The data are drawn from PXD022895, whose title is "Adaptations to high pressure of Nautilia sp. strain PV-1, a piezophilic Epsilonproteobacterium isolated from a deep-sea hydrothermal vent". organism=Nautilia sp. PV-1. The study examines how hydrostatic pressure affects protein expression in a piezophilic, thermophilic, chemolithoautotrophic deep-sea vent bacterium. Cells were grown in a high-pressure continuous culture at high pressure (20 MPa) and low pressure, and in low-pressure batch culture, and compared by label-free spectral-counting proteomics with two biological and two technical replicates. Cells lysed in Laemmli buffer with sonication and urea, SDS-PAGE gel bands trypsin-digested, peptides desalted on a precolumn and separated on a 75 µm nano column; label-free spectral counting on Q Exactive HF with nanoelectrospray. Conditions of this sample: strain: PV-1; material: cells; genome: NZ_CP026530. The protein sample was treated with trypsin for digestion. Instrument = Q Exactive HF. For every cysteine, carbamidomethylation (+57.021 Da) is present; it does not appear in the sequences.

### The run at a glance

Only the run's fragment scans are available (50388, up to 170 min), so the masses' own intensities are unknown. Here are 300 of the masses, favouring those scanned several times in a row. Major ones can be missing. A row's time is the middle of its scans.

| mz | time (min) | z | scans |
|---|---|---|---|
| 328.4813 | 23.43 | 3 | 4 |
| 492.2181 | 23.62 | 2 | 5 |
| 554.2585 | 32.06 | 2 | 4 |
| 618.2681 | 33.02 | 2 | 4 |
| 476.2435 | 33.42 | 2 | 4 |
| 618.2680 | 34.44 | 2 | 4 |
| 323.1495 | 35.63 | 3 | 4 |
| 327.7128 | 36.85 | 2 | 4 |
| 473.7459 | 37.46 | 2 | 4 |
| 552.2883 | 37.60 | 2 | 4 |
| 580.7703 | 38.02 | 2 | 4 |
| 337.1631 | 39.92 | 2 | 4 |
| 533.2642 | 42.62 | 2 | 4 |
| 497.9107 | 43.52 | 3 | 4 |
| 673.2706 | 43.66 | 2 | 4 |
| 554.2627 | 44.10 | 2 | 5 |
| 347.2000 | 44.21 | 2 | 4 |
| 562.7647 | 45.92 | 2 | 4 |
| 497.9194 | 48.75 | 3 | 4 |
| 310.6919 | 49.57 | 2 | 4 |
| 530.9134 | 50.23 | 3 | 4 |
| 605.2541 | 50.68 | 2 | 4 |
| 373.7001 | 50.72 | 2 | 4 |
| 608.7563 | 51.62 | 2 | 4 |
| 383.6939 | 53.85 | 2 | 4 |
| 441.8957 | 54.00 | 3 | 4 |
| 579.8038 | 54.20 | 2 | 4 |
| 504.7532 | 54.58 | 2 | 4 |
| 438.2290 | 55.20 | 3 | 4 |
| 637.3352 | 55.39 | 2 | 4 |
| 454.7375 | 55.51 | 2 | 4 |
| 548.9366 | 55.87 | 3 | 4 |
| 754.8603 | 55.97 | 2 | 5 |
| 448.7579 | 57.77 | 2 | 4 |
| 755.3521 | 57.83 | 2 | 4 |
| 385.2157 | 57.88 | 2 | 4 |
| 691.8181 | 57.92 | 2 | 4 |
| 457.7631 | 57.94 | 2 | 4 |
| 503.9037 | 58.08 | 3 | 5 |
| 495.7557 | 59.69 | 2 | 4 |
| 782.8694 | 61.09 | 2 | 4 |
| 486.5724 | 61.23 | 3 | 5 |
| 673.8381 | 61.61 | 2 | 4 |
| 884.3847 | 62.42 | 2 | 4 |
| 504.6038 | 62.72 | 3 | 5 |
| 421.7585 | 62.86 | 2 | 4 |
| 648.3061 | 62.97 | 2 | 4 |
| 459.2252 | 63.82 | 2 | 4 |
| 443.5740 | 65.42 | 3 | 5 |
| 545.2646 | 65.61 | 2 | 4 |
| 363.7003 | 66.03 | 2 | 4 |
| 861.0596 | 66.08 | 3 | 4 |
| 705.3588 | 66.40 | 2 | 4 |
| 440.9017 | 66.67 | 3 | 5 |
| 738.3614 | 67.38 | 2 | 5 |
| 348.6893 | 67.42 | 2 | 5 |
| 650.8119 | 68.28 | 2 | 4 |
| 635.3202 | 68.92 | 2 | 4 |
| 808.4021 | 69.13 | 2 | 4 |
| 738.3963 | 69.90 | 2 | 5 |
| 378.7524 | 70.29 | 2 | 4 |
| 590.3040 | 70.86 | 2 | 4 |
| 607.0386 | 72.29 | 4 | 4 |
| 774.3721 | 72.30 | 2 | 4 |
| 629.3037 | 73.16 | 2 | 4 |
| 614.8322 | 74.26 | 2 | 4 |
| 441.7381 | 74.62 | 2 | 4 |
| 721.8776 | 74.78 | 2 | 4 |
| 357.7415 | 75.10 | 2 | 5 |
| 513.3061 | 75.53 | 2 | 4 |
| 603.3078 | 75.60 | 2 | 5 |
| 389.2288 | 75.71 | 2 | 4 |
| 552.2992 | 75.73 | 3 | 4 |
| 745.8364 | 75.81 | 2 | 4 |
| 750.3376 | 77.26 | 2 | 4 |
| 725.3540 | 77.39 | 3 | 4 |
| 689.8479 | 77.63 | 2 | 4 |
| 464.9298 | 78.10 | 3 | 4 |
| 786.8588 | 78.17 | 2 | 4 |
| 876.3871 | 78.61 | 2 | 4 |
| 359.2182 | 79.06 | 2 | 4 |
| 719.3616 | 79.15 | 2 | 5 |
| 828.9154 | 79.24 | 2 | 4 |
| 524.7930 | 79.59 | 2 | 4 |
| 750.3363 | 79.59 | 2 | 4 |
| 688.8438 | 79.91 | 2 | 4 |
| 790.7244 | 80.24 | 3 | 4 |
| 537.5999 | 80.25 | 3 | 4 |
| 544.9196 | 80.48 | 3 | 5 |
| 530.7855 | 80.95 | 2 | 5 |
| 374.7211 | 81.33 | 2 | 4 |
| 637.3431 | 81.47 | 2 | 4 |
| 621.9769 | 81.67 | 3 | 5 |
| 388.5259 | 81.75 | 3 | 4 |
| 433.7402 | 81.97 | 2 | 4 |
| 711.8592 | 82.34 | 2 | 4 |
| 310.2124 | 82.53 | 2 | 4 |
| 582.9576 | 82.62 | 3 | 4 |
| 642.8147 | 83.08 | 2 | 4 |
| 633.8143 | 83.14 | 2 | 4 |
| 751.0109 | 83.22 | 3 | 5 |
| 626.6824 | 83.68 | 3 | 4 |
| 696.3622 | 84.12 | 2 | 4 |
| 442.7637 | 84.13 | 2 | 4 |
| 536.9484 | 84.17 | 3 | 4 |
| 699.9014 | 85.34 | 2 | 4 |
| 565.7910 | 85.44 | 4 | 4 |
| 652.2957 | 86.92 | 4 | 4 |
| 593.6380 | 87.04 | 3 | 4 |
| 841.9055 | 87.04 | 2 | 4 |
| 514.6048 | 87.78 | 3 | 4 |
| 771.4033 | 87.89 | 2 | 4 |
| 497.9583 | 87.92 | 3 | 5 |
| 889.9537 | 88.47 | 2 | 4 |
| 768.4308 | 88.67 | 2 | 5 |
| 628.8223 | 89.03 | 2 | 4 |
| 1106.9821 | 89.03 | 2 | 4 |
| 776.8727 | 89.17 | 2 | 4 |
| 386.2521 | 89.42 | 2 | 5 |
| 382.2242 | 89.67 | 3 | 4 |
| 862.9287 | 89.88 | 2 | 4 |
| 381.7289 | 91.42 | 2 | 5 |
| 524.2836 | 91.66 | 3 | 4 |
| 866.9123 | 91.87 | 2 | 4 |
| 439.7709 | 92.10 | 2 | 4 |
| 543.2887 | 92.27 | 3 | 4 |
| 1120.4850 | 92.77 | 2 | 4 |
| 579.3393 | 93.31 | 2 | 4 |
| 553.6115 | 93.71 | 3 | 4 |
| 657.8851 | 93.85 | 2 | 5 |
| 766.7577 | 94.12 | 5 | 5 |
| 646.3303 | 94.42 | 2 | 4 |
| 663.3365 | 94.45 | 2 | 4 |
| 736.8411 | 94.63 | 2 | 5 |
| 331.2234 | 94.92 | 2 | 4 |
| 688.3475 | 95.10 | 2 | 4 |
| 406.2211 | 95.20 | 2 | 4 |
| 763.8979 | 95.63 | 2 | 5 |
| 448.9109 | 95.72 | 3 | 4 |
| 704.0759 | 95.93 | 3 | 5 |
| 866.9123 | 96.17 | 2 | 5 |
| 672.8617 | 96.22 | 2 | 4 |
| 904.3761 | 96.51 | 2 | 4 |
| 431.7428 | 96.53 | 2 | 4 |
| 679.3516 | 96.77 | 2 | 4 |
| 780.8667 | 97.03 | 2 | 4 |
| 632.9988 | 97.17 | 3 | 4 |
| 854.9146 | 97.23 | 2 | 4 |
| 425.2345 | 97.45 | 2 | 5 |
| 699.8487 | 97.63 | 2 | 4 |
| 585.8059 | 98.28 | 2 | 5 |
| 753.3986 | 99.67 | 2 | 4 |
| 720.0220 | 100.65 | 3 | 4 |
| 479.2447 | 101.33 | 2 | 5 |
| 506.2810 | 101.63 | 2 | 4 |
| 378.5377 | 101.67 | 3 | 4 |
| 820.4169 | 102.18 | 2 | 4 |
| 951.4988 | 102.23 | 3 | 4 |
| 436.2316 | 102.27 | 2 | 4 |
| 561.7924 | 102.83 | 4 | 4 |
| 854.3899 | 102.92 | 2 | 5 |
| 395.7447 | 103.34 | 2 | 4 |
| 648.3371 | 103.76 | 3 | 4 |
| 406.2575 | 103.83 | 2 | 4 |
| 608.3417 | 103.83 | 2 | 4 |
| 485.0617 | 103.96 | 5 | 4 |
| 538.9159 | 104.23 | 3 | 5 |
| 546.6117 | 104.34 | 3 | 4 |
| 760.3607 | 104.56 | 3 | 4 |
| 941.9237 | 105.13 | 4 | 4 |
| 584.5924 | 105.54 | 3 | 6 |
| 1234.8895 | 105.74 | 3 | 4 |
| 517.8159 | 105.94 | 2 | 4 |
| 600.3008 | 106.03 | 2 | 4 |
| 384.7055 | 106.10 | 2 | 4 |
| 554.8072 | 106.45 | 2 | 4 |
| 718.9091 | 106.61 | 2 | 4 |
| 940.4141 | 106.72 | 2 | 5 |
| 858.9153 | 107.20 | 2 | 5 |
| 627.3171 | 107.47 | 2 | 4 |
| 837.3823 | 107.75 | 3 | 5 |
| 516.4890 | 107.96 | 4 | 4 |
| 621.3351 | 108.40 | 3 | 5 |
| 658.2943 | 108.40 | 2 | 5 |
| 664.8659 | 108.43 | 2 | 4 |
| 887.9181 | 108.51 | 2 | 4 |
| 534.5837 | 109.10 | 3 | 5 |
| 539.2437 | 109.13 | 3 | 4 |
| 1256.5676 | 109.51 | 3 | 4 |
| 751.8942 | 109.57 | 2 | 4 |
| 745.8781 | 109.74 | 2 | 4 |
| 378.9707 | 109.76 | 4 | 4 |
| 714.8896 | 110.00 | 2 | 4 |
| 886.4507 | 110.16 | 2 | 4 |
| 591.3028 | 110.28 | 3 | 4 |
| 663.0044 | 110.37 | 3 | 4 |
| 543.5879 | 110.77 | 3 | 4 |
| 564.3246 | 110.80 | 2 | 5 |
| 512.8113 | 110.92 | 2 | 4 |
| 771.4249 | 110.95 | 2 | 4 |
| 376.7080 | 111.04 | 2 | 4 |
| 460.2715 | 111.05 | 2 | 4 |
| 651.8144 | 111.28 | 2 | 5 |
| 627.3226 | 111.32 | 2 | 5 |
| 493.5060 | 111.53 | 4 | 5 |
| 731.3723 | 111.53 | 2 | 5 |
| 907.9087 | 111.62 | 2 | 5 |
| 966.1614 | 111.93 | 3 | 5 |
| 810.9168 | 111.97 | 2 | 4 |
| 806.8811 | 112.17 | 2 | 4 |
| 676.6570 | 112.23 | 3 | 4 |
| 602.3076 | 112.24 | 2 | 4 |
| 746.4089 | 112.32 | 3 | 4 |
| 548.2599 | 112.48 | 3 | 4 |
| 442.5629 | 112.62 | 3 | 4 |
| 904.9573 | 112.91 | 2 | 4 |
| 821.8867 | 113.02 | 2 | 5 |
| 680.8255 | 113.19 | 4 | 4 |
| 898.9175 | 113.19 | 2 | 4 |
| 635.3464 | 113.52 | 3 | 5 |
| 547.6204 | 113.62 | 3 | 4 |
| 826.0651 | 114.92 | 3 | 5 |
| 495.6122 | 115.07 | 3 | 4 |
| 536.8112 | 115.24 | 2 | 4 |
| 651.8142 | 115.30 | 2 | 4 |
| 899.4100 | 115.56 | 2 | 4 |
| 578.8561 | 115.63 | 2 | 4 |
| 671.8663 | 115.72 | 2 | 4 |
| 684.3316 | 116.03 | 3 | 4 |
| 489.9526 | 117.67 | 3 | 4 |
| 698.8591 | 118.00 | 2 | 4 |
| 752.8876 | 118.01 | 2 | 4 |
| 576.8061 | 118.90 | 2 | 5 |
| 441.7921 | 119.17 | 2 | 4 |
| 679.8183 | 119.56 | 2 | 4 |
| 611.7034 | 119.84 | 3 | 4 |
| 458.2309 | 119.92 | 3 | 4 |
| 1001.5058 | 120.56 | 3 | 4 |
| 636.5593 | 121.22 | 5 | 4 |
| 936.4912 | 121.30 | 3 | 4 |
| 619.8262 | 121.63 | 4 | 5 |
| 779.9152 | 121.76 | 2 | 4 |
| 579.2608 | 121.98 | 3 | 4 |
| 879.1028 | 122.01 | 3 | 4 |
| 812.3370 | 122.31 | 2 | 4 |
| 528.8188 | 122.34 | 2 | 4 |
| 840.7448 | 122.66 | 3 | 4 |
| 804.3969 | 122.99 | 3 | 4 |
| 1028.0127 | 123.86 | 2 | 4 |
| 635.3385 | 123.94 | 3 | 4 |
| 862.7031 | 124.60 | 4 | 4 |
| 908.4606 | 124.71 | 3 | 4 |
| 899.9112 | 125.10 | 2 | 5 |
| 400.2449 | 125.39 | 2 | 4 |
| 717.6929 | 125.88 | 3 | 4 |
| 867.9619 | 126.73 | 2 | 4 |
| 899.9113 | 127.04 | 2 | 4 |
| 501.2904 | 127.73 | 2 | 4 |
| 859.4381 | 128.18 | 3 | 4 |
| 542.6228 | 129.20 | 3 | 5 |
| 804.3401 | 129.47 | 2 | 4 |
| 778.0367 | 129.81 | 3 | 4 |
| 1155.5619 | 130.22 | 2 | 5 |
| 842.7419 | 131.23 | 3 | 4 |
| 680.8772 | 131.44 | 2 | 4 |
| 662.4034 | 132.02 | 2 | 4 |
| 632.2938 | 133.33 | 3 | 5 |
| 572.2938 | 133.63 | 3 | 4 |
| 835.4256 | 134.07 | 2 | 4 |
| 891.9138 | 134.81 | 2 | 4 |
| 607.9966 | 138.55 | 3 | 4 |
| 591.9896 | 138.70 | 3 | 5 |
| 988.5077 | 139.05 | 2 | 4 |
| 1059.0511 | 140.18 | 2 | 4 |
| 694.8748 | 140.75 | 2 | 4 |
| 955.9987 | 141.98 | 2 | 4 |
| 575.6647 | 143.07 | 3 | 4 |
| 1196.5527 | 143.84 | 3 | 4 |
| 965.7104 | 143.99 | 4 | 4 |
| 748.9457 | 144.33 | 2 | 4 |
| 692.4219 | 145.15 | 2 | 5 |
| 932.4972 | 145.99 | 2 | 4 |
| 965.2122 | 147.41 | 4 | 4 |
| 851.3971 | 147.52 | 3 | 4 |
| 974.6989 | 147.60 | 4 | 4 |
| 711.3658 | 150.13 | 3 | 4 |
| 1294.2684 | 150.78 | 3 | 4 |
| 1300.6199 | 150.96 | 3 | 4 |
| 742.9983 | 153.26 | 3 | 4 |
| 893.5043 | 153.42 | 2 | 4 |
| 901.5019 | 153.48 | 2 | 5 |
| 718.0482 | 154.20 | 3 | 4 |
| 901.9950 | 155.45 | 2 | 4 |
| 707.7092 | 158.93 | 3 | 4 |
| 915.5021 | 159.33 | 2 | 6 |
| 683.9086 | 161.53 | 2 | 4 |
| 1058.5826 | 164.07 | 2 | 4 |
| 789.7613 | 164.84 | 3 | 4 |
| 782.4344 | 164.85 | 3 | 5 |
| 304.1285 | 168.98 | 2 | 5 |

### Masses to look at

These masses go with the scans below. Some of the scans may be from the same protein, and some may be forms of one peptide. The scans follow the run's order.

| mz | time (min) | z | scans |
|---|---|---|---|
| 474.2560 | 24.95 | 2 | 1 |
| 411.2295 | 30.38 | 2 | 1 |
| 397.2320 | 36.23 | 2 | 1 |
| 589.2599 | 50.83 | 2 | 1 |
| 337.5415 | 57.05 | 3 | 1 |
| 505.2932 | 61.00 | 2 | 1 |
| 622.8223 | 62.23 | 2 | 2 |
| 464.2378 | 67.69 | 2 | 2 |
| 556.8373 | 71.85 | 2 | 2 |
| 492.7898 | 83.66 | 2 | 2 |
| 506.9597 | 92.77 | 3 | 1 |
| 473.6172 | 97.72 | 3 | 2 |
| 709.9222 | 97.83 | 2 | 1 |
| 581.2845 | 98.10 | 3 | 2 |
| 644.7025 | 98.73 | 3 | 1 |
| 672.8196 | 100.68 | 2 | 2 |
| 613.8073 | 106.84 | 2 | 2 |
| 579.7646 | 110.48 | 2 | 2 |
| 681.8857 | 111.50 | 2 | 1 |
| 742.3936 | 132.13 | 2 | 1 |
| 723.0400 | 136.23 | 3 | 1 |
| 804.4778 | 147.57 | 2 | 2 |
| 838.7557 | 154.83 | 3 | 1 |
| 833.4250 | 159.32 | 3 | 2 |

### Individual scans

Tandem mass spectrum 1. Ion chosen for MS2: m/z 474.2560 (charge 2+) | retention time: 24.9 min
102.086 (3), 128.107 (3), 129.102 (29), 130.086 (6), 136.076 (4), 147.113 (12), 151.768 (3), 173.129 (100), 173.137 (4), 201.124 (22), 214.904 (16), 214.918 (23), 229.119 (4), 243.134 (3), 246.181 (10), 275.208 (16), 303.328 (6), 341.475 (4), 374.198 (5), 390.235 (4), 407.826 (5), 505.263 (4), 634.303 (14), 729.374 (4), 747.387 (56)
First choice: TVLEDDKK (confidence 0.99)
From: Replicative DNA helicase (dnaB, B9LA24, Nautilia profundicola)
Fragment assignments: y1-H2O+ (129.102), y1-NH3+ (130.086), y1+ (147.113), a2+ (173.129), b2+ (201.124), internal LE (243.134), y2+ (275.208), y6++ (374.198), y3+ (390.235), y4+ (505.263), y5+ (634.303), y6-H2O+ (729.374), y6+ (747.387)

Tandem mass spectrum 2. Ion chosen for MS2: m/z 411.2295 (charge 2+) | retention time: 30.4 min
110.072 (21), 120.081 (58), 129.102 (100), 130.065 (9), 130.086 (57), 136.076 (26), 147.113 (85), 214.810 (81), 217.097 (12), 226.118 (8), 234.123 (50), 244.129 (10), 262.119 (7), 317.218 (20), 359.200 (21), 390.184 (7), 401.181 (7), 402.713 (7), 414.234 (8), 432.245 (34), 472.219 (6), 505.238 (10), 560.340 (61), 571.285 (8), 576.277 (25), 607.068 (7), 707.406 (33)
First choice: NFKDAVK (confidence 0.99)
From: Sec-independent protein translocase protein TatA (tatA, B9LA51, Nautilia profundicola)
Fragment assignments: Imm-F (120.081), y1-H2O+ (129.102), y1-NH3+ (130.086), y1+ (147.113), a2+ (234.123), internal KD (244.129), b2+ (262.119), y3+ (317.218), precursor-NH3++ (402.713), y4-H2O+ (414.234), y4+ (432.245), b4+ (505.238), y5+ (560.340), b5+ (576.277), y6+ (707.406)

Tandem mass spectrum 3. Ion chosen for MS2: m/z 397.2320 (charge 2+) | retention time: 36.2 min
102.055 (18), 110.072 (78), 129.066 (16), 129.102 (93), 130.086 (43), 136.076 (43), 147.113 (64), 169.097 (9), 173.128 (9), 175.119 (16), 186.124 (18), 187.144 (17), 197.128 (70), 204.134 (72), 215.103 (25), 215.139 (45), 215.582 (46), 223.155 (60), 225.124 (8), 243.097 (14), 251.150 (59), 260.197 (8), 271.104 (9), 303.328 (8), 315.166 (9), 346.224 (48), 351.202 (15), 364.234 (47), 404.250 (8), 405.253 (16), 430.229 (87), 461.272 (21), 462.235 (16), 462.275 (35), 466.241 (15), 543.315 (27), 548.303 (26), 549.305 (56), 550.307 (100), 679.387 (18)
First choice: HLIPEGK (confidence 0.90)
From: Exonuclease (NAMH_0210, B9L7M7, Nautilia profundicola)
Fragment assignments: Imm-E (102.055), Imm-H (110.072), y1-H2O+ (129.102), y1-NH3+ (130.086), y1+ (147.113), y2-H2O+ (186.124), y2+ (204.134), a2+ (223.155), b2+ (251.150), y3-H2O+ (315.166), b3-H2O+ (346.224), b3+ (364.234), y4+ (430.229), y5+ (543.315)

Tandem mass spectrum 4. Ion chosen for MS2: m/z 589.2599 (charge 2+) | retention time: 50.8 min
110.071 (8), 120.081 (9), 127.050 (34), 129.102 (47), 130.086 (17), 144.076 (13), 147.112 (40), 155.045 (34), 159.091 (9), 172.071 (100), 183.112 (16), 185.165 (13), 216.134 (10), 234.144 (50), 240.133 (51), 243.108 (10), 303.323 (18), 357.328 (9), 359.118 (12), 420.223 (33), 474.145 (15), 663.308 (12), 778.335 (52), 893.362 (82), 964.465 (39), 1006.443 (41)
First choice: GNLDDNEWSK (confidence 0.99)
From: Replicative DNA helicase (dnaB, B9LA24, Nautilia profundicola)
Fragment assignments: y1-H2O+ (129.102), y1-NH3+ (130.086), a2+ (144.076), y1+ (147.112), b2-NH3+ (155.045), Imm-W (159.091), b2+ (172.071), y2-H2O+ (216.134), y2+ (234.144), internal DNE (359.118), y3+ (420.223), internal DDNE (474.145), y5+ (663.308), y6+ (778.335), y7+ (893.362), y8+ (1006.443)

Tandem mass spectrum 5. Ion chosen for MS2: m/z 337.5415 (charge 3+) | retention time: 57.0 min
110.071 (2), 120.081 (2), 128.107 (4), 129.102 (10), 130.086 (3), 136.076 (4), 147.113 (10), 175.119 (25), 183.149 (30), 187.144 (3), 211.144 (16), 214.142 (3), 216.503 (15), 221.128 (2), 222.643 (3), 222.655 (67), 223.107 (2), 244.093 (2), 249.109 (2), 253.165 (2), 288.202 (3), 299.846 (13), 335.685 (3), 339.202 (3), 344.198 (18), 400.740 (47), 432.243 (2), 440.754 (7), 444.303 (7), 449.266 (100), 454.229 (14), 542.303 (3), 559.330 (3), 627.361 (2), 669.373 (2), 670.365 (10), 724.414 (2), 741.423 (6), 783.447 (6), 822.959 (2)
First choice: IPLQDLRR (confidence 0.99)
From: Replicative DNA helicase (dnaB, B9LA24, Nautilia profundicola)
Fragment assignments: y1+ (175.119), a2+ (183.149), b2+ (211.144), y3-NH3++ (214.142), y3++ (222.655), internal QD (244.093), y7+++ (299.846), y5-NH3++ (335.685), internal PLQ (339.202), y5++ (344.198), y6++ (400.740), y7-NH3++ (440.754), y3+ (444.303), y7++ (449.266), internal PLQD (454.229), y4-NH3+ (542.303), y4+ (559.330), y5-H2O+ (669.373), y5-NH3+ (670.365), y6-NH3+ (783.447)

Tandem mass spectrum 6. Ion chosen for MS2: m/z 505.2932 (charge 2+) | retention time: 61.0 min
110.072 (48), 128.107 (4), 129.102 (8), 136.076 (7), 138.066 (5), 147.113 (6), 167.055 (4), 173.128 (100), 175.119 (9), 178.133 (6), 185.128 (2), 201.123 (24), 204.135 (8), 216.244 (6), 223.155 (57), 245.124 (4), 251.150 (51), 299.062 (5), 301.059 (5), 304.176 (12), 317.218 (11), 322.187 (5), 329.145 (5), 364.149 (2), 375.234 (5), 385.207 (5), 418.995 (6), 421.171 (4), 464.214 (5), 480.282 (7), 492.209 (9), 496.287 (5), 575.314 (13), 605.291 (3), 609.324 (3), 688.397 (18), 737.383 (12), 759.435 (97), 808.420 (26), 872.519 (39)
First choice: HLAIAEISR (confidence 0.99)
From: Replicative DNA helicase (dnaB, B9LA24, Nautilia profundicola)
Fragment assignments: Imm-H (110.072), y1+ (175.119), internal LA (185.128), a2+ (223.155), y2-NH3+ (245.124), b2+ (251.150), b3-H2O+ (304.176), b3+ (322.187), y3+ (375.234), internal AIAE (385.207), precursor-H2O++ (496.287), y5+ (575.314), y6+ (688.397), y7+ (759.435), y8+ (872.519)
Another precursor seems to contribute: SIAGAEYIGK, 2+, precursor 504.77. Ions: y1+ (147.113), b2+ (201.123), y2+ (204.135), y3+ (317.218), y4+ (480.282), y5+ (609.324), y7+ (737.383), y8+ (808.420)

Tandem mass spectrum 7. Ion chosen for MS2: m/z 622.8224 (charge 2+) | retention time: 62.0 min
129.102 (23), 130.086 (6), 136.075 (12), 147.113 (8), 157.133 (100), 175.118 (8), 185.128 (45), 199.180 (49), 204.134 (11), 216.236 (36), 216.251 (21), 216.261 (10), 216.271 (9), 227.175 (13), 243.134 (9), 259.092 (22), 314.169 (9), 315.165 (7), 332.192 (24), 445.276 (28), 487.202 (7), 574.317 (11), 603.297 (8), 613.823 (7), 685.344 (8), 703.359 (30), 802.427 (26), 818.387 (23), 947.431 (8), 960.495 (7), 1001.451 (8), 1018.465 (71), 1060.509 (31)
First choice: AIEEVEEIQGK (confidence 0.99)
From: Replicative DNA helicase (dnaB, B9LA24, Nautilia profundicola)
Fragment assignments: y1-H2O+ (129.102), y1-NH3+ (130.086), y1+ (147.113), a2+ (157.133), b2+ (185.128), y2+ (204.134), internal IE (243.134), internal EE (259.092), b3+ (314.169), y3-NH3+ (315.165), y3+ (332.192), y4+ (445.276), internal EEVE (487.202), y5+ (574.317), y6-H2O+ (685.344), y6+ (703.359), y7+ (802.427), y9+ (1060.509)

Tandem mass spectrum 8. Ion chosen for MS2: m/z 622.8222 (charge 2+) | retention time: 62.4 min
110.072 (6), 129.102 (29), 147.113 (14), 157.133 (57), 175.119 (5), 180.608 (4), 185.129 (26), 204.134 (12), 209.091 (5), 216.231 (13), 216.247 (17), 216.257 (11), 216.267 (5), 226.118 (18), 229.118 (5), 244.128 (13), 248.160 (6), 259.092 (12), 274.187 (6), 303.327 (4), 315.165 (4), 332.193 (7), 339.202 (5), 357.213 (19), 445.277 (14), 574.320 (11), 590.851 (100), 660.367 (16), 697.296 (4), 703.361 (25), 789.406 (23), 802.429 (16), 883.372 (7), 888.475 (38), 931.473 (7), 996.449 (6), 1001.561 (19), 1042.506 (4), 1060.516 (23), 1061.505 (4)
The same precursor as scan 7 and at about the same time. Shared peaks include scan 7's y1+, y2+, y3+, y4+, y5+, y6+, y7+ and y9+.
First choice: AIEEVEEIQGK (confidence 0.99)
From: Replicative DNA helicase (dnaB, B9LA24, Nautilia profundicola)
Fragment assignments: y1-H2O+ (129.102), y1+ (147.113), a2+ (157.133), b2+ (185.129), y2+ (204.134), y3-NH3+ (315.165), y3+ (332.193), y4+ (445.277), y5+ (574.320), y6+ (703.361), y7+ (802.429), y8+ (931.473), y9-H2O+ (1042.506), y9+ (1060.516)

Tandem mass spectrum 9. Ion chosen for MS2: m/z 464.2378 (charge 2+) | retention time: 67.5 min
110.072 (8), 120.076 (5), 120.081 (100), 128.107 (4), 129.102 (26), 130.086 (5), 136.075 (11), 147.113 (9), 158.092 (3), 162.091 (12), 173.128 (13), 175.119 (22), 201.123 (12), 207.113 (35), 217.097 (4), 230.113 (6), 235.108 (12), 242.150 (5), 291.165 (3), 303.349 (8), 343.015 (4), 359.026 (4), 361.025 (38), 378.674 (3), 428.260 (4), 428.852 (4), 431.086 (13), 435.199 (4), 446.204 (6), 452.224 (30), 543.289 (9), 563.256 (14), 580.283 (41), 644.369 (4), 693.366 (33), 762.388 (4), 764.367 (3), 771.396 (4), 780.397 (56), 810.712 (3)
First choice: FSLQYNR (confidence 0.99)
From: Exonuclease (NAMH_0210, B9L7M7, Nautilia profundicola)
Fragment assignments: Imm-F (120.081), Imm-Y (136.075), y1-NH3+ (158.092), internal SL-CO (173.128), y1+ (175.119), internal SL (201.123), a2+ (207.113), b2-H2O+ (217.097), b2+ (235.108), internal LQ (242.150), y3-NH3+ (435.199), y3+ (452.224), y4-NH3+ (563.256), y4+ (580.283), y5+ (693.366), y6-H2O+ (762.388), y6+ (780.397)

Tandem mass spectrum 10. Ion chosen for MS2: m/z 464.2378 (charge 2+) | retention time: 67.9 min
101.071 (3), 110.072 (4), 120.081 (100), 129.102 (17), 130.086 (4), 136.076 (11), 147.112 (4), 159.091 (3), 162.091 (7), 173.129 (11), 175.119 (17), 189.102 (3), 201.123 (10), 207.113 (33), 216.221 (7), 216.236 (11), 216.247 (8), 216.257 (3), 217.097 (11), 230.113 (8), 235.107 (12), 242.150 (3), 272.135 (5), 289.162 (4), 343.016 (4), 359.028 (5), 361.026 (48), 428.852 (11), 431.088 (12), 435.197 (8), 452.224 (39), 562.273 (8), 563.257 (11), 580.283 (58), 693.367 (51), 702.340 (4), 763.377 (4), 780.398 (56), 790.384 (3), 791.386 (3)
Same precursor as scan 9 and at about the same time. Shared peaks include that scan's b2+, y1+, y3+, y4+, y5+ and y6+.
First choice: FSLQYNR (confidence 0.99)
From: Exonuclease (NAMH_0210, B9L7M7, Nautilia profundicola)
Fragment assignments: Imm-Q (101.071), Imm-F (120.081), Imm-Y (136.076), internal SL-CO (173.129), y1+ (175.119), internal SL (201.123), a2+ (207.113), b2-H2O+ (217.097), b2+ (235.107), internal LQ (242.150), y2-NH3+ (272.135), y2+ (289.162), y3-NH3+ (435.197), y3+ (452.224), y4-H2O+ (562.273), y4-NH3+ (563.257), y4+ (580.283), y5+ (693.367), y6-NH3+ (763.377), y6+ (780.398)

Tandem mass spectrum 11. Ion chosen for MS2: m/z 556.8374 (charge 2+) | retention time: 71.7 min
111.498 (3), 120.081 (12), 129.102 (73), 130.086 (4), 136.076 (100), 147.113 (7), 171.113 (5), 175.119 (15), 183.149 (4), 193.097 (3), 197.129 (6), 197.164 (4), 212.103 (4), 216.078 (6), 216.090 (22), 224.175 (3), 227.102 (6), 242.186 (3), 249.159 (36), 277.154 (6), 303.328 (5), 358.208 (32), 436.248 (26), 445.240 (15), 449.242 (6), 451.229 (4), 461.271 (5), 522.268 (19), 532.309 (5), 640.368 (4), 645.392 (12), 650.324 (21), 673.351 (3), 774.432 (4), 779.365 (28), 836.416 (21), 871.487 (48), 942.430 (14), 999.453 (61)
First choice: KIPELASGLGK (confidence 0.99)
From: Sec-independent protein translocase protein TatA (tatA, B9LA51, Nautilia profundicola)
Fragment assignments: y1-H2O+ (129.102), y1-NH3+ (130.086), y1+ (147.113), b2-H2O+ (224.175), b2+ (242.186), y9++ (436.248), y5+ (461.271), y6+ (532.309), y7+ (645.392), y8+ (774.432), y9+ (871.487)

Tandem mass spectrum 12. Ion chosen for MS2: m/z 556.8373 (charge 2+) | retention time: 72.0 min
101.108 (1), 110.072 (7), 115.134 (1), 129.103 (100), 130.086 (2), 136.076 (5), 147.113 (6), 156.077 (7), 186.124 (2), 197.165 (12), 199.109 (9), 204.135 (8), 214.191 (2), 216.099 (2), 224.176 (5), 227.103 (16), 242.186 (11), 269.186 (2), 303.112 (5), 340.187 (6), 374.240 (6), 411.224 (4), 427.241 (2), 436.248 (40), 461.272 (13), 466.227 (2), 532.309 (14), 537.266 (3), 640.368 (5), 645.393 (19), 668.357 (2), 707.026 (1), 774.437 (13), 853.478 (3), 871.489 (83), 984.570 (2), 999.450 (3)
The same precursor as scan 11 and at about the same time. Recurring here: that scan's b2+, y1+, y5+, y6+, y7+, y8+, y9+ and y9++.
First choice: KIPELASGLGK (confidence 0.99)
From: Sec-independent protein translocase protein TatA (tatA, B9LA51, Nautilia profundicola)
Fragment assignments: a1+ (101.108), y1-H2O+ (129.103), y1-NH3+ (130.086), y1+ (147.113), y2-H2O+ (186.124), internal PE-CO (199.109), y2+ (204.135), a2+ (214.191), internal ASG (216.099), b2-H2O+ (224.176), internal PE (227.103), b2+ (242.186), internal IPE (340.187), y4+ (374.240), internal PELA (411.224), y9-H2O++ (427.241), y9++ (436.248), y5+ (461.272), y6+ (532.309), y7+ (645.393), y8+ (774.437), y9-H2O+ (853.478), y9+ (871.489), y10+ (984.570)

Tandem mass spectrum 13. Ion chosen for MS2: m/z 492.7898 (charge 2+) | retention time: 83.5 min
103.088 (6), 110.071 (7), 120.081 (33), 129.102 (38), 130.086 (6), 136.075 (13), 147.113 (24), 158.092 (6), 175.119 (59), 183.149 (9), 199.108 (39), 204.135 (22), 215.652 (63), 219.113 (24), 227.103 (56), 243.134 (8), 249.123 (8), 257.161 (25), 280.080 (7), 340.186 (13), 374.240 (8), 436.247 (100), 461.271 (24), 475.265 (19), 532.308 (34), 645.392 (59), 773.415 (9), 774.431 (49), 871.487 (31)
Relative to scan 12, this peptide measures about 128.10 Da lighter. The peaks in common include that scan's y2+, y4+, y5+, y6+, y7+, y8+, y9+ and y9++.
First choice: IPELASGLGK (confidence 0.99)
From: Sec-independent protein translocase protein TatA (tatA, B9LA51, Nautilia profundicola)
Fragment assignments: y1-H2O+ (129.102), y1-NH3+ (130.086), y1+ (147.113), a2+ (183.149), internal PE-CO (199.108), y2+ (204.135), internal PE (227.103), internal EL (243.134), b3+ (340.186), y4+ (374.240), y9++ (436.247), y5+ (461.271), y6+ (532.308), y7+ (645.392), y8+ (774.431), y9+ (871.487)

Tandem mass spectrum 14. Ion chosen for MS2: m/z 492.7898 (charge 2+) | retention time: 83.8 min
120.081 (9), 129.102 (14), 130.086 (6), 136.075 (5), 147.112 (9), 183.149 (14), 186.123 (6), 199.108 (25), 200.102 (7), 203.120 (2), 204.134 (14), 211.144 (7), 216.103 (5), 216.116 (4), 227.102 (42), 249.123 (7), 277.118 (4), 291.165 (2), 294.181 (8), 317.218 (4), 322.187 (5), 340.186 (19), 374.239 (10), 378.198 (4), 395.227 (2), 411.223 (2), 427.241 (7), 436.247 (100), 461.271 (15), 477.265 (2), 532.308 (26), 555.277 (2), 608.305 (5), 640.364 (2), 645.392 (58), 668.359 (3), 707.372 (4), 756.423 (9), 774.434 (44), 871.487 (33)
The same precursor as scan 13 and at about the same time. Recurring here: that scan's y2+, y4+, y5+, y6+, y7+, y8+, y9+ and y9++.
First choice: IPELASGLGK (confidence 0.99)
From: Sec-independent protein translocase protein TatA (tatA, B9LA51, Nautilia profundicola)
Fragment assignments: y1-H2O+ (129.102), y1-NH3+ (130.086), y1+ (147.112), a2+ (183.149), y2-H2O+ (186.123), internal PE-CO (199.108), y2+ (204.134), b2+ (211.144), internal PE (227.102), y3+ (317.218), b3+ (340.186), y4+ (374.239), internal PELA (411.223), y9-H2O++ (427.241), y9++ (436.247), y5+ (461.271), y6+ (532.308), internal PELASG (555.277), a7+ (640.364), y7+ (645.392), b7+ (668.359), y8-H2O+ (756.423), y8+ (774.434), y9+ (871.487)

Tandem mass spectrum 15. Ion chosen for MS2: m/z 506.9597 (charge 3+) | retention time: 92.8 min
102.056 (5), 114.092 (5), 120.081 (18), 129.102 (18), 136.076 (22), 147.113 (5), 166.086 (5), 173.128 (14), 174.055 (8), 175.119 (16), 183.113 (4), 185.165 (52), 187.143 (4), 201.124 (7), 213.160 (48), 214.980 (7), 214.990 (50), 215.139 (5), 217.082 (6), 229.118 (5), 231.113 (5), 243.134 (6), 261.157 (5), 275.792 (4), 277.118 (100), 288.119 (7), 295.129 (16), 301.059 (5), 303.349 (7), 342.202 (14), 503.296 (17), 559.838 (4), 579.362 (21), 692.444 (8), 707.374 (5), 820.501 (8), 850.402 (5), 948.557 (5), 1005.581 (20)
First choice: LSEALGGAQIYLKR (confidence 0.99)
From: Tryptophan synthase beta chain (trpB, B9L5T4, Nautilia profundicola)
Fragment assignments: Imm-E (102.056), Imm-Y (136.076), a2+ (173.128), y1+ (175.119), b2-H2O+ (183.113), b2+ (201.124), internal SEA (288.119), y9++ (503.296), y10++ (559.838), y4+ (579.362), y5+ (692.444), y6+ (820.501), y8+ (948.557), y9+ (1005.581)

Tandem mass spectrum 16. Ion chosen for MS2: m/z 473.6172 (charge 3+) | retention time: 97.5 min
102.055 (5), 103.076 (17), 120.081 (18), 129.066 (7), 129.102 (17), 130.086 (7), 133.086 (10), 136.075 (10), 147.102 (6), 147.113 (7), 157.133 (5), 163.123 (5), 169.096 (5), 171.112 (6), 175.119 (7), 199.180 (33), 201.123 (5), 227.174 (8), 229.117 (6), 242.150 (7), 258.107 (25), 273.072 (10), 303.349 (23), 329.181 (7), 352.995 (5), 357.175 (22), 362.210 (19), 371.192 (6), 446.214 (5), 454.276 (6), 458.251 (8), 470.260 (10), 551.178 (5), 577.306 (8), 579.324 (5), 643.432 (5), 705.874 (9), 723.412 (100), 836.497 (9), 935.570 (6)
First choice: ILGAEVIPATHGLK (confidence 0.90)
From: Tryptophan synthase beta chain (trpB, B9L5T4, Nautilia profundicola)
Fragment assignments: Imm-E (102.055), internal GA (129.066), y1-H2O+ (129.102), y1-NH3+ (130.086), y1+ (147.113), internal PA (169.096), internal LG (171.112), a2+ (199.180), internal EV-CO (201.123), b2+ (227.174), internal EV (229.117), internal LGA (242.150), internal GAE (258.107), internal GAEV (357.175), y7++ (362.210), internal LGAE (371.192), y4+ (454.276), internal PATHGL (577.306), y7+ (723.412), y8+ (836.497), y9+ (935.570)

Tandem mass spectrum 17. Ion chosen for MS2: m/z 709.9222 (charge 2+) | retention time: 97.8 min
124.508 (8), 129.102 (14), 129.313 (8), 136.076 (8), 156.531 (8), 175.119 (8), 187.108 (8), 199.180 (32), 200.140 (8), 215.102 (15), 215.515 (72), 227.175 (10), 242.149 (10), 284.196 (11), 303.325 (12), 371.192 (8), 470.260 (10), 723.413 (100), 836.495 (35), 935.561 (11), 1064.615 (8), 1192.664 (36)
The same neutral mass as scan 16, at another charge and at about the same time. Recurring here: scan 16's b2+, y7+, y8+ and y9+.
First choice: ILGAEVIPATHGLK (confidence 0.90)
From: Tryptophan synthase beta chain (trpB, B9L5T4, Nautilia profundicola)
Fragment assignments: y1-H2O+ (129.102), a2+ (199.180), b2+ (227.175), internal LGA (242.149), b3+ (284.196), internal LGAE (371.192), y7+ (723.413), y8+ (836.495), y9+ (935.561), y10+ (1064.615), y12+ (1192.664)

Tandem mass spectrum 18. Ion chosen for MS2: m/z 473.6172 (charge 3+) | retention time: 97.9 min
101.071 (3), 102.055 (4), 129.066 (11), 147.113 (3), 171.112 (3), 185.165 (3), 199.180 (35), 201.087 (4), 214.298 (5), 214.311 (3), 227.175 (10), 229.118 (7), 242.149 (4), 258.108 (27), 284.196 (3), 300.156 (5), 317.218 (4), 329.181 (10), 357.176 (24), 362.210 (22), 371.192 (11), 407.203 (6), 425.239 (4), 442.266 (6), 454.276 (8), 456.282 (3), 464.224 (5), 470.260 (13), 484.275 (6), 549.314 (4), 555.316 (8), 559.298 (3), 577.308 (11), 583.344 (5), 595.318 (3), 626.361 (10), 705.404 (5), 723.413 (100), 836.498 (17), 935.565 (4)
The same precursor as scan 16 and at about the same time. The peaks in common include that scan's b2+, y1+, y4+, y7+, y7++, y8+ and y9+.
First choice: ILGAEVIPATHGLK (confidence 0.99)
From: Tryptophan synthase beta chain (trpB, B9L5T4, Nautilia profundicola)
Fragment assignments: internal GA-CO (101.071), Imm-E (102.055), internal GA (129.066), y1+ (147.113), internal LG (171.112), a2+ (199.180), internal AE (201.087), b2+ (227.175), internal EV (229.118), internal LGA (242.149), internal GAE (258.108), b3+ (284.196), internal AEV (300.156), y3+ (317.218), internal GAEV (357.176), y7++ (362.210), internal LGAE (371.192), internal PATH (407.203), y4+ (454.276), a5+ (456.282), internal PATHG (464.224), b5+ (484.275), internal PATHGL (577.308), b6+ (583.344), y6+ (626.361), y7-H2O+ (705.404), y7+ (723.413), y8+ (836.498), y9+ (935.565)

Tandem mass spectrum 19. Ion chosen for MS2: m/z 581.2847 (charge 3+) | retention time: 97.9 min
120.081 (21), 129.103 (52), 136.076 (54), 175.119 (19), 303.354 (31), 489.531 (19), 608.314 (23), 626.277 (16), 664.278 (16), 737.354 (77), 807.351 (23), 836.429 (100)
First choice: GDKDIDYVVENYGVR (confidence 0.90)
From: Tryptophan synthase beta chain (trpB, B9L5T4, Nautilia profundicola)
Fragment assignments: Imm-Y (136.076), y1+ (175.119), y5+ (608.314), b6-H2O+ (626.277), y6+ (737.354), b7+ (807.351), y7+ (836.429)

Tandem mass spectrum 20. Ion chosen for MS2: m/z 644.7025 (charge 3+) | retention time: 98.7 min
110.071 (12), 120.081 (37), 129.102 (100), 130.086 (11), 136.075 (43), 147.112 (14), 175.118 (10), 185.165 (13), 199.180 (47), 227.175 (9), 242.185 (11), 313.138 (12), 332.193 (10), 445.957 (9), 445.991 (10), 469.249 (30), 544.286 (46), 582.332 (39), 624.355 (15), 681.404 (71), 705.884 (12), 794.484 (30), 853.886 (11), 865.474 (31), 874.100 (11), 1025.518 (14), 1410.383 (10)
First choice: LKELNSPENLLVIHNAK (confidence 0.99)
From: Exonuclease (NAMH_0210, B9L7M7, Nautilia profundicola)
Fragment assignments: Imm-H (110.071), y1-H2O+ (129.102), y1-NH3+ (130.086), y1+ (147.112), b2+ (242.185), y3+ (332.193), y4+ (469.249), y5+ (582.332), y11++ (624.355), y6+ (681.404), y7+ (794.484), b9+ (1025.518)

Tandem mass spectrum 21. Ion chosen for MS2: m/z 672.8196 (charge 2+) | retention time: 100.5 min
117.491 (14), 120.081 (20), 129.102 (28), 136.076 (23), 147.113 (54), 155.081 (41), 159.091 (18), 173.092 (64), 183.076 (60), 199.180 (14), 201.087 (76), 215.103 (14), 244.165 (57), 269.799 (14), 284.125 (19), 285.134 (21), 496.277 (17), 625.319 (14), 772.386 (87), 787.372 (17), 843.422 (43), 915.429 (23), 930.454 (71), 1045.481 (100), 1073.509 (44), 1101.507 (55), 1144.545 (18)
First choice: EAVDSAFESYVK (confidence 0.99)
From: Tryptophan synthase beta chain (trpB, B9L5T4, Nautilia profundicola)
Fragment assignments: Imm-F (120.081), y1-H2O+ (129.102), Imm-Y (136.076), y1+ (147.113), a2+ (173.092), b2-H2O+ (183.076), b2+ (201.087), internal VD (215.103), y4+ (496.277), y5+ (625.319), y6+ (772.386), y7+ (843.422), y8+ (930.454), y9+ (1045.481), y10+ (1144.545)

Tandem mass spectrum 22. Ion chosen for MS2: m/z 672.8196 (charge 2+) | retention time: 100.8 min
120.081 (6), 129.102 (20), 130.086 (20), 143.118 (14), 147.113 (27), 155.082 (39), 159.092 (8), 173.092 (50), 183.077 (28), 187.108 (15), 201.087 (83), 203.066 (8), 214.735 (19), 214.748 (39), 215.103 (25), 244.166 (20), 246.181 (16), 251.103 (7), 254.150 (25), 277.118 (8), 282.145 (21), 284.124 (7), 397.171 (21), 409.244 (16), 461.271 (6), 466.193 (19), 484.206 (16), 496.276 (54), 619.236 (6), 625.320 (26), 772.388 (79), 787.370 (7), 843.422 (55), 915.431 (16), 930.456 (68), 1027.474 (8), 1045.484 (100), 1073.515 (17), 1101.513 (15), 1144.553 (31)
Same precursor as scan 21 and at about the same time. Recurring here: scan 21's y1+, y4+, y5+, y6+, y7+, y8+, y9+ and y10+.
First choice: EAVDSAFESYVK (confidence 0.99)
From: Tryptophan synthase beta chain (trpB, B9L5T4, Nautilia profundicola)
Fragment assignments: Imm-F (120.081), y1-H2O+ (129.102), y1-NH3+ (130.086), y1+ (147.113), a2+ (173.092), b2-H2O+ (183.077), internal VD-CO (187.108), b2+ (201.087), internal DS (203.066), internal VD (215.103), y2+ (246.181), internal SY (251.103), internal FE (277.118), b3-H2O+ (282.145), b4-H2O+ (397.171), y3+ (409.244), b5-H2O+ (484.206), y4+ (496.276), y5+ (625.320), y6+ (772.388), y7+ (843.422), y8+ (930.456), y9-H2O+ (1027.474), y9+ (1045.484), y10+ (1144.553)

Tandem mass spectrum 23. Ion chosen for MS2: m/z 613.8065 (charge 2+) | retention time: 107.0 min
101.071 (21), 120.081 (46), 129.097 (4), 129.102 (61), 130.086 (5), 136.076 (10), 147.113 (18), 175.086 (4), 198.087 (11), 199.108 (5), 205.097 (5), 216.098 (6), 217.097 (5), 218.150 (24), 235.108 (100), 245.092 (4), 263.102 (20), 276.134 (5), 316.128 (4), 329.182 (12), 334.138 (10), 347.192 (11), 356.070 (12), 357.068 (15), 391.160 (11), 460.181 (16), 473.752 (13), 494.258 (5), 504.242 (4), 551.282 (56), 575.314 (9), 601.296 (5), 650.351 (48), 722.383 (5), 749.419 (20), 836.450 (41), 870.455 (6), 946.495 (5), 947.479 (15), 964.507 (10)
First choice: DFQSVVGFEAK (confidence 0.99)
From: Tryptophan synthase beta chain (trpB, B9L5T4, Nautilia profundicola)
Fragment assignments: Imm-Q (101.071), Imm-F (120.081), y1-H2O+ (129.102), y1-NH3+ (130.086), y1+ (147.113), internal QS-H2O (198.087), internal GF (205.097), internal QS (216.098), y2+ (218.150), a2+ (235.108), b2-H2O+ (245.092), b2+ (263.102), internal FQ (276.134), internal GFE-H2O (316.128), y3-H2O+ (329.182), internal GFE (334.138), y3+ (347.192), b3+ (391.160), b4-H2O+ (460.181), y9-H2O++ (473.752), y4+ (494.258), y5+ (551.282), y6+ (650.351), y7+ (749.419), y8+ (836.450), y9-H2O+ (946.495), y9-NH3+ (947.479), y9+ (964.507)

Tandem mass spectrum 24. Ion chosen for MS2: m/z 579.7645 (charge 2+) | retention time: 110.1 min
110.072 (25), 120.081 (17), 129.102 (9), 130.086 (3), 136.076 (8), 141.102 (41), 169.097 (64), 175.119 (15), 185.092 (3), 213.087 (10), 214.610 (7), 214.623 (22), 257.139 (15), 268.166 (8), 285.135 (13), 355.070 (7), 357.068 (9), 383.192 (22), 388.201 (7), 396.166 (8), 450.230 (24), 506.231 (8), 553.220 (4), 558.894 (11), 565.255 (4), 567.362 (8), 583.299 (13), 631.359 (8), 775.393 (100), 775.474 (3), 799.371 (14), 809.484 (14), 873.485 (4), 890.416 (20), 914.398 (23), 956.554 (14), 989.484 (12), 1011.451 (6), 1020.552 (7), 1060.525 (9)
First choice: FPDSEGFFGR (confidence 0.95)
From: Tryptophan synthase beta chain (trpB, B9L5T4, Nautilia profundicola)
Fragment assignments: Imm-F (120.081), y1+ (175.119), y9++ (506.231), y5+ (583.299), y7+ (799.371), y8+ (914.398), y9+ (1011.451)

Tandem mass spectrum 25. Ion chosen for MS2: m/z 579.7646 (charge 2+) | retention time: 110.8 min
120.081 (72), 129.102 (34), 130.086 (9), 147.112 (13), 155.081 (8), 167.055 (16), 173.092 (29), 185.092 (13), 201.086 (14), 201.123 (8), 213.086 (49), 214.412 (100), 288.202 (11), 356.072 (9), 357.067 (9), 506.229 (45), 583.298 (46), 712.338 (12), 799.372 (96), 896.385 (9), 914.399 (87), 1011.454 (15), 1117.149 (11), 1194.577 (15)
The same precursor as scan 24. Recurring here: that scan's y5+, y7+, y8+, y9+ and y9++.
First choice: FPDSEGFFGR (confidence 0.98)
From: Tryptophan synthase beta chain (trpB, B9L5T4, Nautilia profundicola)
Fragment assignments: Imm-F (120.081), internal PD-CO (185.092), internal PD (213.086), y9++ (506.229), y5+ (583.298), y6+ (712.338), y7+ (799.372), y8-H2O+ (896.385), y8+ (914.399), y9+ (1011.454)

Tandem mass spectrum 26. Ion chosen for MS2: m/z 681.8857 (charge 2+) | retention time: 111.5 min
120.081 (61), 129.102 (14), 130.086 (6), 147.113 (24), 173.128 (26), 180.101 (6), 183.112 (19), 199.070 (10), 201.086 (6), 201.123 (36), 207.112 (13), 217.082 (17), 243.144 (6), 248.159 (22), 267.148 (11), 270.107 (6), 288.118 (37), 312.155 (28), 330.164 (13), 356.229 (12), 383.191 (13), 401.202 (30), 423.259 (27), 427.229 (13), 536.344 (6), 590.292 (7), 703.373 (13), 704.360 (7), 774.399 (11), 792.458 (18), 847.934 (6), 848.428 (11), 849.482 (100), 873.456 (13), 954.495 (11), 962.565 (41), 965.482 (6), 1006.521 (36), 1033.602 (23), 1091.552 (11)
Compared with scan 15, this peptide measures about 156.10 Da lighter. Shared peaks include scan 15's b2+. Moved by the same mass: that scan's y4+ to 423.259 (y3+ here), y5+ to 536.344 (y4+ here), y8+ to 792.458 (y7+ here), y9+ to 849.482 (y8+ here).
First choice: LSEALGGAQIYLK (confidence 0.99)
From: Tryptophan synthase beta chain (trpB, B9L5T4, Nautilia profundicola)
Fragment assignments: y1-H2O+ (129.102), y1-NH3+ (130.086), y1+ (147.113), a2+ (173.128), b2-H2O+ (183.112), internal SE-H2O (199.070), internal EA (201.086), b2+ (201.123), internal SE (217.082), internal SEA-H2O (270.107), internal SEA (288.118), b3-H2O+ (312.155), b3+ (330.164), b4-H2O+ (383.191), b4+ (401.202), y3+ (423.259), y4+ (536.344), y7+ (792.458), y8+ (849.482), y9+ (962.565), y10+ (1033.602)

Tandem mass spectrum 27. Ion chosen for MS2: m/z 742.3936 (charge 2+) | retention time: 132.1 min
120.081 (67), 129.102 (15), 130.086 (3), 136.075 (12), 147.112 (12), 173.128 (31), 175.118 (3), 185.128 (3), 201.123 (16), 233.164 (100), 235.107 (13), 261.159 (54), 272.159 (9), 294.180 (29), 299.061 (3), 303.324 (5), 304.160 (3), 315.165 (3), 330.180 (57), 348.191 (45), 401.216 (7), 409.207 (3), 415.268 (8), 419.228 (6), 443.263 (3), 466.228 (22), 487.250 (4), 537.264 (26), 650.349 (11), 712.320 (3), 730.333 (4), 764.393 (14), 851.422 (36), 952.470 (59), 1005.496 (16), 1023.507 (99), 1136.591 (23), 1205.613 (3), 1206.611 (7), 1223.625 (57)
First choice: LFSIATSNLAGDFK (confidence 0.99)
From: Replicative DNA helicase (dnaB, B9LA24, Nautilia profundicola)
Fragment assignments: Imm-F (120.081), y1-H2O+ (129.102), y1-NH3+ (130.086), y1+ (147.112), internal SI-CO (173.128), internal IA (185.128), internal SI (201.123), a2+ (233.164), internal FS (235.107), b2+ (261.159), internal SIA (272.159), y2+ (294.180), internal SNL (315.165), b3-H2O+ (330.180), b3+ (348.191), y3+ (409.207), internal FSIA (419.228), b4-H2O+ (443.263), y4+ (466.228), y5+ (537.264), y6+ (650.349), y7+ (764.393), y8+ (851.422), y9+ (952.470), y10-H2O+ (1005.496), y10+ (1023.507), y11+ (1136.591), y12-H2O+ (1205.613), y12+ (1223.625)

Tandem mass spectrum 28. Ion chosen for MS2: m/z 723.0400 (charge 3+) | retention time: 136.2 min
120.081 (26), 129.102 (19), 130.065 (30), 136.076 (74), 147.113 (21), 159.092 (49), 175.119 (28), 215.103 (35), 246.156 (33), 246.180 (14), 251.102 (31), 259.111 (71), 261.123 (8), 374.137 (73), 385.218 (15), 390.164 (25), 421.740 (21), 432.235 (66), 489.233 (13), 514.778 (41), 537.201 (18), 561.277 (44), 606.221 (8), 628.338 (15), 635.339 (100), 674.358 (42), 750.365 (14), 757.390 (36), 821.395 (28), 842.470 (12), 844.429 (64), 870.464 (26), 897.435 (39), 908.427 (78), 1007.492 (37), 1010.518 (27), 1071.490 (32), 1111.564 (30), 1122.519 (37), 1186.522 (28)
First choice: no confident match

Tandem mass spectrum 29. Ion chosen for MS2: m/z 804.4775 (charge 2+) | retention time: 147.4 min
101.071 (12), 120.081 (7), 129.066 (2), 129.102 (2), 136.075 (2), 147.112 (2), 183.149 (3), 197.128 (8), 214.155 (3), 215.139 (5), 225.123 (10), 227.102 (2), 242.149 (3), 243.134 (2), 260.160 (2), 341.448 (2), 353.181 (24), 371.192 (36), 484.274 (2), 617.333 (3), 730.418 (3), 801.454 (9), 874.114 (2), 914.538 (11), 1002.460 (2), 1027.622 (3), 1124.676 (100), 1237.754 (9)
First choice: ELQIPIIALSQLNR (confidence 0.99)
From: Replicative DNA helicase (dnaB, B9LA24, Nautilia profundicola)
Fragment assignments: Imm-Q (101.071), internal LQ-CO (214.155), a2+ (215.139), b2-H2O+ (225.123), internal LQ (242.149), b2+ (243.134), b3-H2O+ (353.181), b3+ (371.192), b4+ (484.274), y5+ (617.333), y6+ (730.418), y7+ (801.454), y8+ (914.538), y9+ (1027.622), y10+ (1124.676), y11+ (1237.754)

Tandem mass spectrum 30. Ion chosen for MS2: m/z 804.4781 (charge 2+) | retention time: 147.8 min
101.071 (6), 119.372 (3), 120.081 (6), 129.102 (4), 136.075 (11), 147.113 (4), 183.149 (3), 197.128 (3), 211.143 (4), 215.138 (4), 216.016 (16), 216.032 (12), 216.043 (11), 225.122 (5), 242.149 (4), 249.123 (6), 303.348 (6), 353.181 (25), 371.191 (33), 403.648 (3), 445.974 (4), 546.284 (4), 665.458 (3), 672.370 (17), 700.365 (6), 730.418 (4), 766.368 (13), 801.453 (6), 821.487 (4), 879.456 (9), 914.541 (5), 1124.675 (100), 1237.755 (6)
Same precursor as scan 29 and at about the same time. The peaks in common include that scan's b3+, y6+, y7+, y8+, y10+ and y11+.
First choice: ELQIPIIALSQLNR (confidence 0.90)
From: Replicative DNA helicase (dnaB, B9LA24, Nautilia profundicola)
Fragment assignments: Imm-Q (101.071), internal IP-CO (183.149), internal IP (211.143), a2+ (215.138), b2-H2O+ (225.122), internal LQ (242.149), b3-H2O+ (353.181), b3+ (371.191), y6+ (730.418), y7+ (801.453), y8+ (914.541), y10+ (1124.675), y11+ (1237.755)

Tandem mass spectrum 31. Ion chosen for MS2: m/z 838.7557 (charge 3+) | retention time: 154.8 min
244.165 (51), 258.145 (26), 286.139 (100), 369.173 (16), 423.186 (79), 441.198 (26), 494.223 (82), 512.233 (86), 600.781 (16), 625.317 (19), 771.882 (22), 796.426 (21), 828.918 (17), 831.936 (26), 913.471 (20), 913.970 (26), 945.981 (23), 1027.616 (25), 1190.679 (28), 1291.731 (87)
First choice: (-17.03)-QIDTALYAIGSVVGPHPFPM(+15.99)M(+15.99)VR (confidence 0.60)
From: Tryptophan synthase beta chain (trpB, B9L5T4, Nautilia profundicola), if the peptide is right
Fragment assignments: internal IGS (258.145), b4-H2O+ (423.186), b4+ (441.198), b5-H2O+ (494.223), b5+ (512.233), y10++ (600.781), b6+ (625.317), y14++ (771.882)

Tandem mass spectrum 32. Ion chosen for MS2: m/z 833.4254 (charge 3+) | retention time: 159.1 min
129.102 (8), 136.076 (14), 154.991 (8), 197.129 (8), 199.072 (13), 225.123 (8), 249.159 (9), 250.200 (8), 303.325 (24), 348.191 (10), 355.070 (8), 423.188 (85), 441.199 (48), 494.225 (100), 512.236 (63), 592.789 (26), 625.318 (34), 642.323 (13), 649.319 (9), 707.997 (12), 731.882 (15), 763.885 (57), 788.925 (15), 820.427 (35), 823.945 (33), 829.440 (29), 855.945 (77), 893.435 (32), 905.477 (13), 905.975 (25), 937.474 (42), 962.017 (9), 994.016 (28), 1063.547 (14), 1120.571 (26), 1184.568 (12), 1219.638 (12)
First choice: (-17.03)-QIDTALYAIGSVVGPHPFPM(+15.99)MVR (confidence 0.50); or (-17.03)-QIDTALYAIGSVVGPHPFPMM(+15.99)VR (confidence 0.50)
From: Tryptophan synthase beta chain (trpB, B9L5T4, Nautilia profundicola)
Fragment assignments (first sequence): Imm-Y (136.076), a2+ (197.129), b2+ (225.123), internal ALY (348.191), b4-H2O+ (423.188), b4+ (441.199), b5-H2O+ (494.225), b5+ (512.236), y10++ (592.789), b6+ (625.318), y11++ (642.323), y5+ (649.319), y14-CH4SO++ (731.882), y14++ (763.885), y15++ (820.427), y16-CH4SO++ (823.945), y7-CH4SO+ (829.440), y16++ (855.945), y7+ (893.435), y17-CH4SO++ (905.477), y17-CH4SO++ iso1 (905.975), y17++ (937.474), y18-CH4SO++ (962.017), y18++ (994.016), y9-CH4SO+ (1063.547), y10-CH4SO+ (1120.571), y10+ (1184.568), y11-CH4SO+ (1219.638)

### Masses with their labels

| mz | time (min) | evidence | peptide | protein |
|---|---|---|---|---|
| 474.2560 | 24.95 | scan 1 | TVLEDDKK | dnaB |
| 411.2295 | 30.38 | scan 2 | NFKDAVK | tatA |
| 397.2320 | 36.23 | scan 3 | HLIPEGK | Exonuclease (B9L7M7) |
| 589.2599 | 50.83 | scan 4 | GNLDDNEWSK | dnaB |
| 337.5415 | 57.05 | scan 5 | IPLQDLRR | dnaB |
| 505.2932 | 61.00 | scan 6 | HLAIAEISR | dnaB |
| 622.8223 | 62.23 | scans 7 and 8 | AIEEVEEIQGK | dnaB |
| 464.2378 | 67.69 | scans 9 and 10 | FSLQYNR | Exonuclease (B9L7M7) |
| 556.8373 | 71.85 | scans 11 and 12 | KIPELASGLGK | tatA |
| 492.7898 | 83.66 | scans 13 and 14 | IPELASGLGK | tatA |
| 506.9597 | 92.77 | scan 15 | LSEALGGAQIYLKR | trpB |
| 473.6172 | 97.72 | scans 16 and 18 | ILGAEVIPATHGLK | trpB |
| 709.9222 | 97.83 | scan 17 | ILGAEVIPATHGLK | trpB |
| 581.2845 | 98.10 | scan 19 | GDKDIDYVVENYGVR | trpB |
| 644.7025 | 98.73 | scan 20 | LKELNSPENLLVIHNAK | Exonuclease (B9L7M7) |
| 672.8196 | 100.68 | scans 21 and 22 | EAVDSAFESYVK | trpB |
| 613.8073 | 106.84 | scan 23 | DFQSVVGFEAK | trpB |
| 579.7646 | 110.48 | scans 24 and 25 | FPDSEGFFGR | trpB |
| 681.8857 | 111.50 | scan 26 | LSEALGGAQIYLK | trpB |
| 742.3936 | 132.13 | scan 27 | LFSIATSNLAGDFK | dnaB |
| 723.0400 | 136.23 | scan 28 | unlabelled | - |
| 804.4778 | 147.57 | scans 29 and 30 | ELQIPIIALSQLNR | dnaB |
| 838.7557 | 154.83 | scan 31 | (-17.03)-QIDTALYAIGSVVGPHPFPM(+15.99)M(+15.99)VR (uncertain) | trpB, if the peptide is right |
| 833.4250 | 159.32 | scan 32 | (-17.03)-QIDTALYAIGSVVGPHPFPM(+15.99)MVR (site uncertain) | trpB |

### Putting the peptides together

- Scans 1, 4, 5, 6, 7, 8, 27, 29 and 30: 7 peptides of Replicative DNA helicase (dnaB, B9LA24, Nautilia profundicola). These scans cover residues 115-147, 245-262, 321-329 and 337-350 of its 466 residues.
- Scans 2, 11, 12, 13 and 14: 3 peptides of Sec-independent protein translocase protein TatA (tatA, B9LA51, Nautilia profundicola). These scans cover residues 23-33 and 37-43 of its 75 residues.
- Scans 3, 9, 10 and 20: 3 peptides of Exonuclease (NAMH_0210, B9L7M7, Nautilia profundicola). These scans cover residues 77-93 and 119-132 of its 293 residues.
- Scans 15, 16, 17, 18, 19, 21, 22, 23, 24, 25, 26 and 32: 8 peptides of Tryptophan synthase beta chain (trpB, B9L5T4, Nautilia profundicola). These scans cover residues 9-18, 72-85, 159-172, 176-221 and 385-399 of its 403 residues. Scan 31 may belong here too.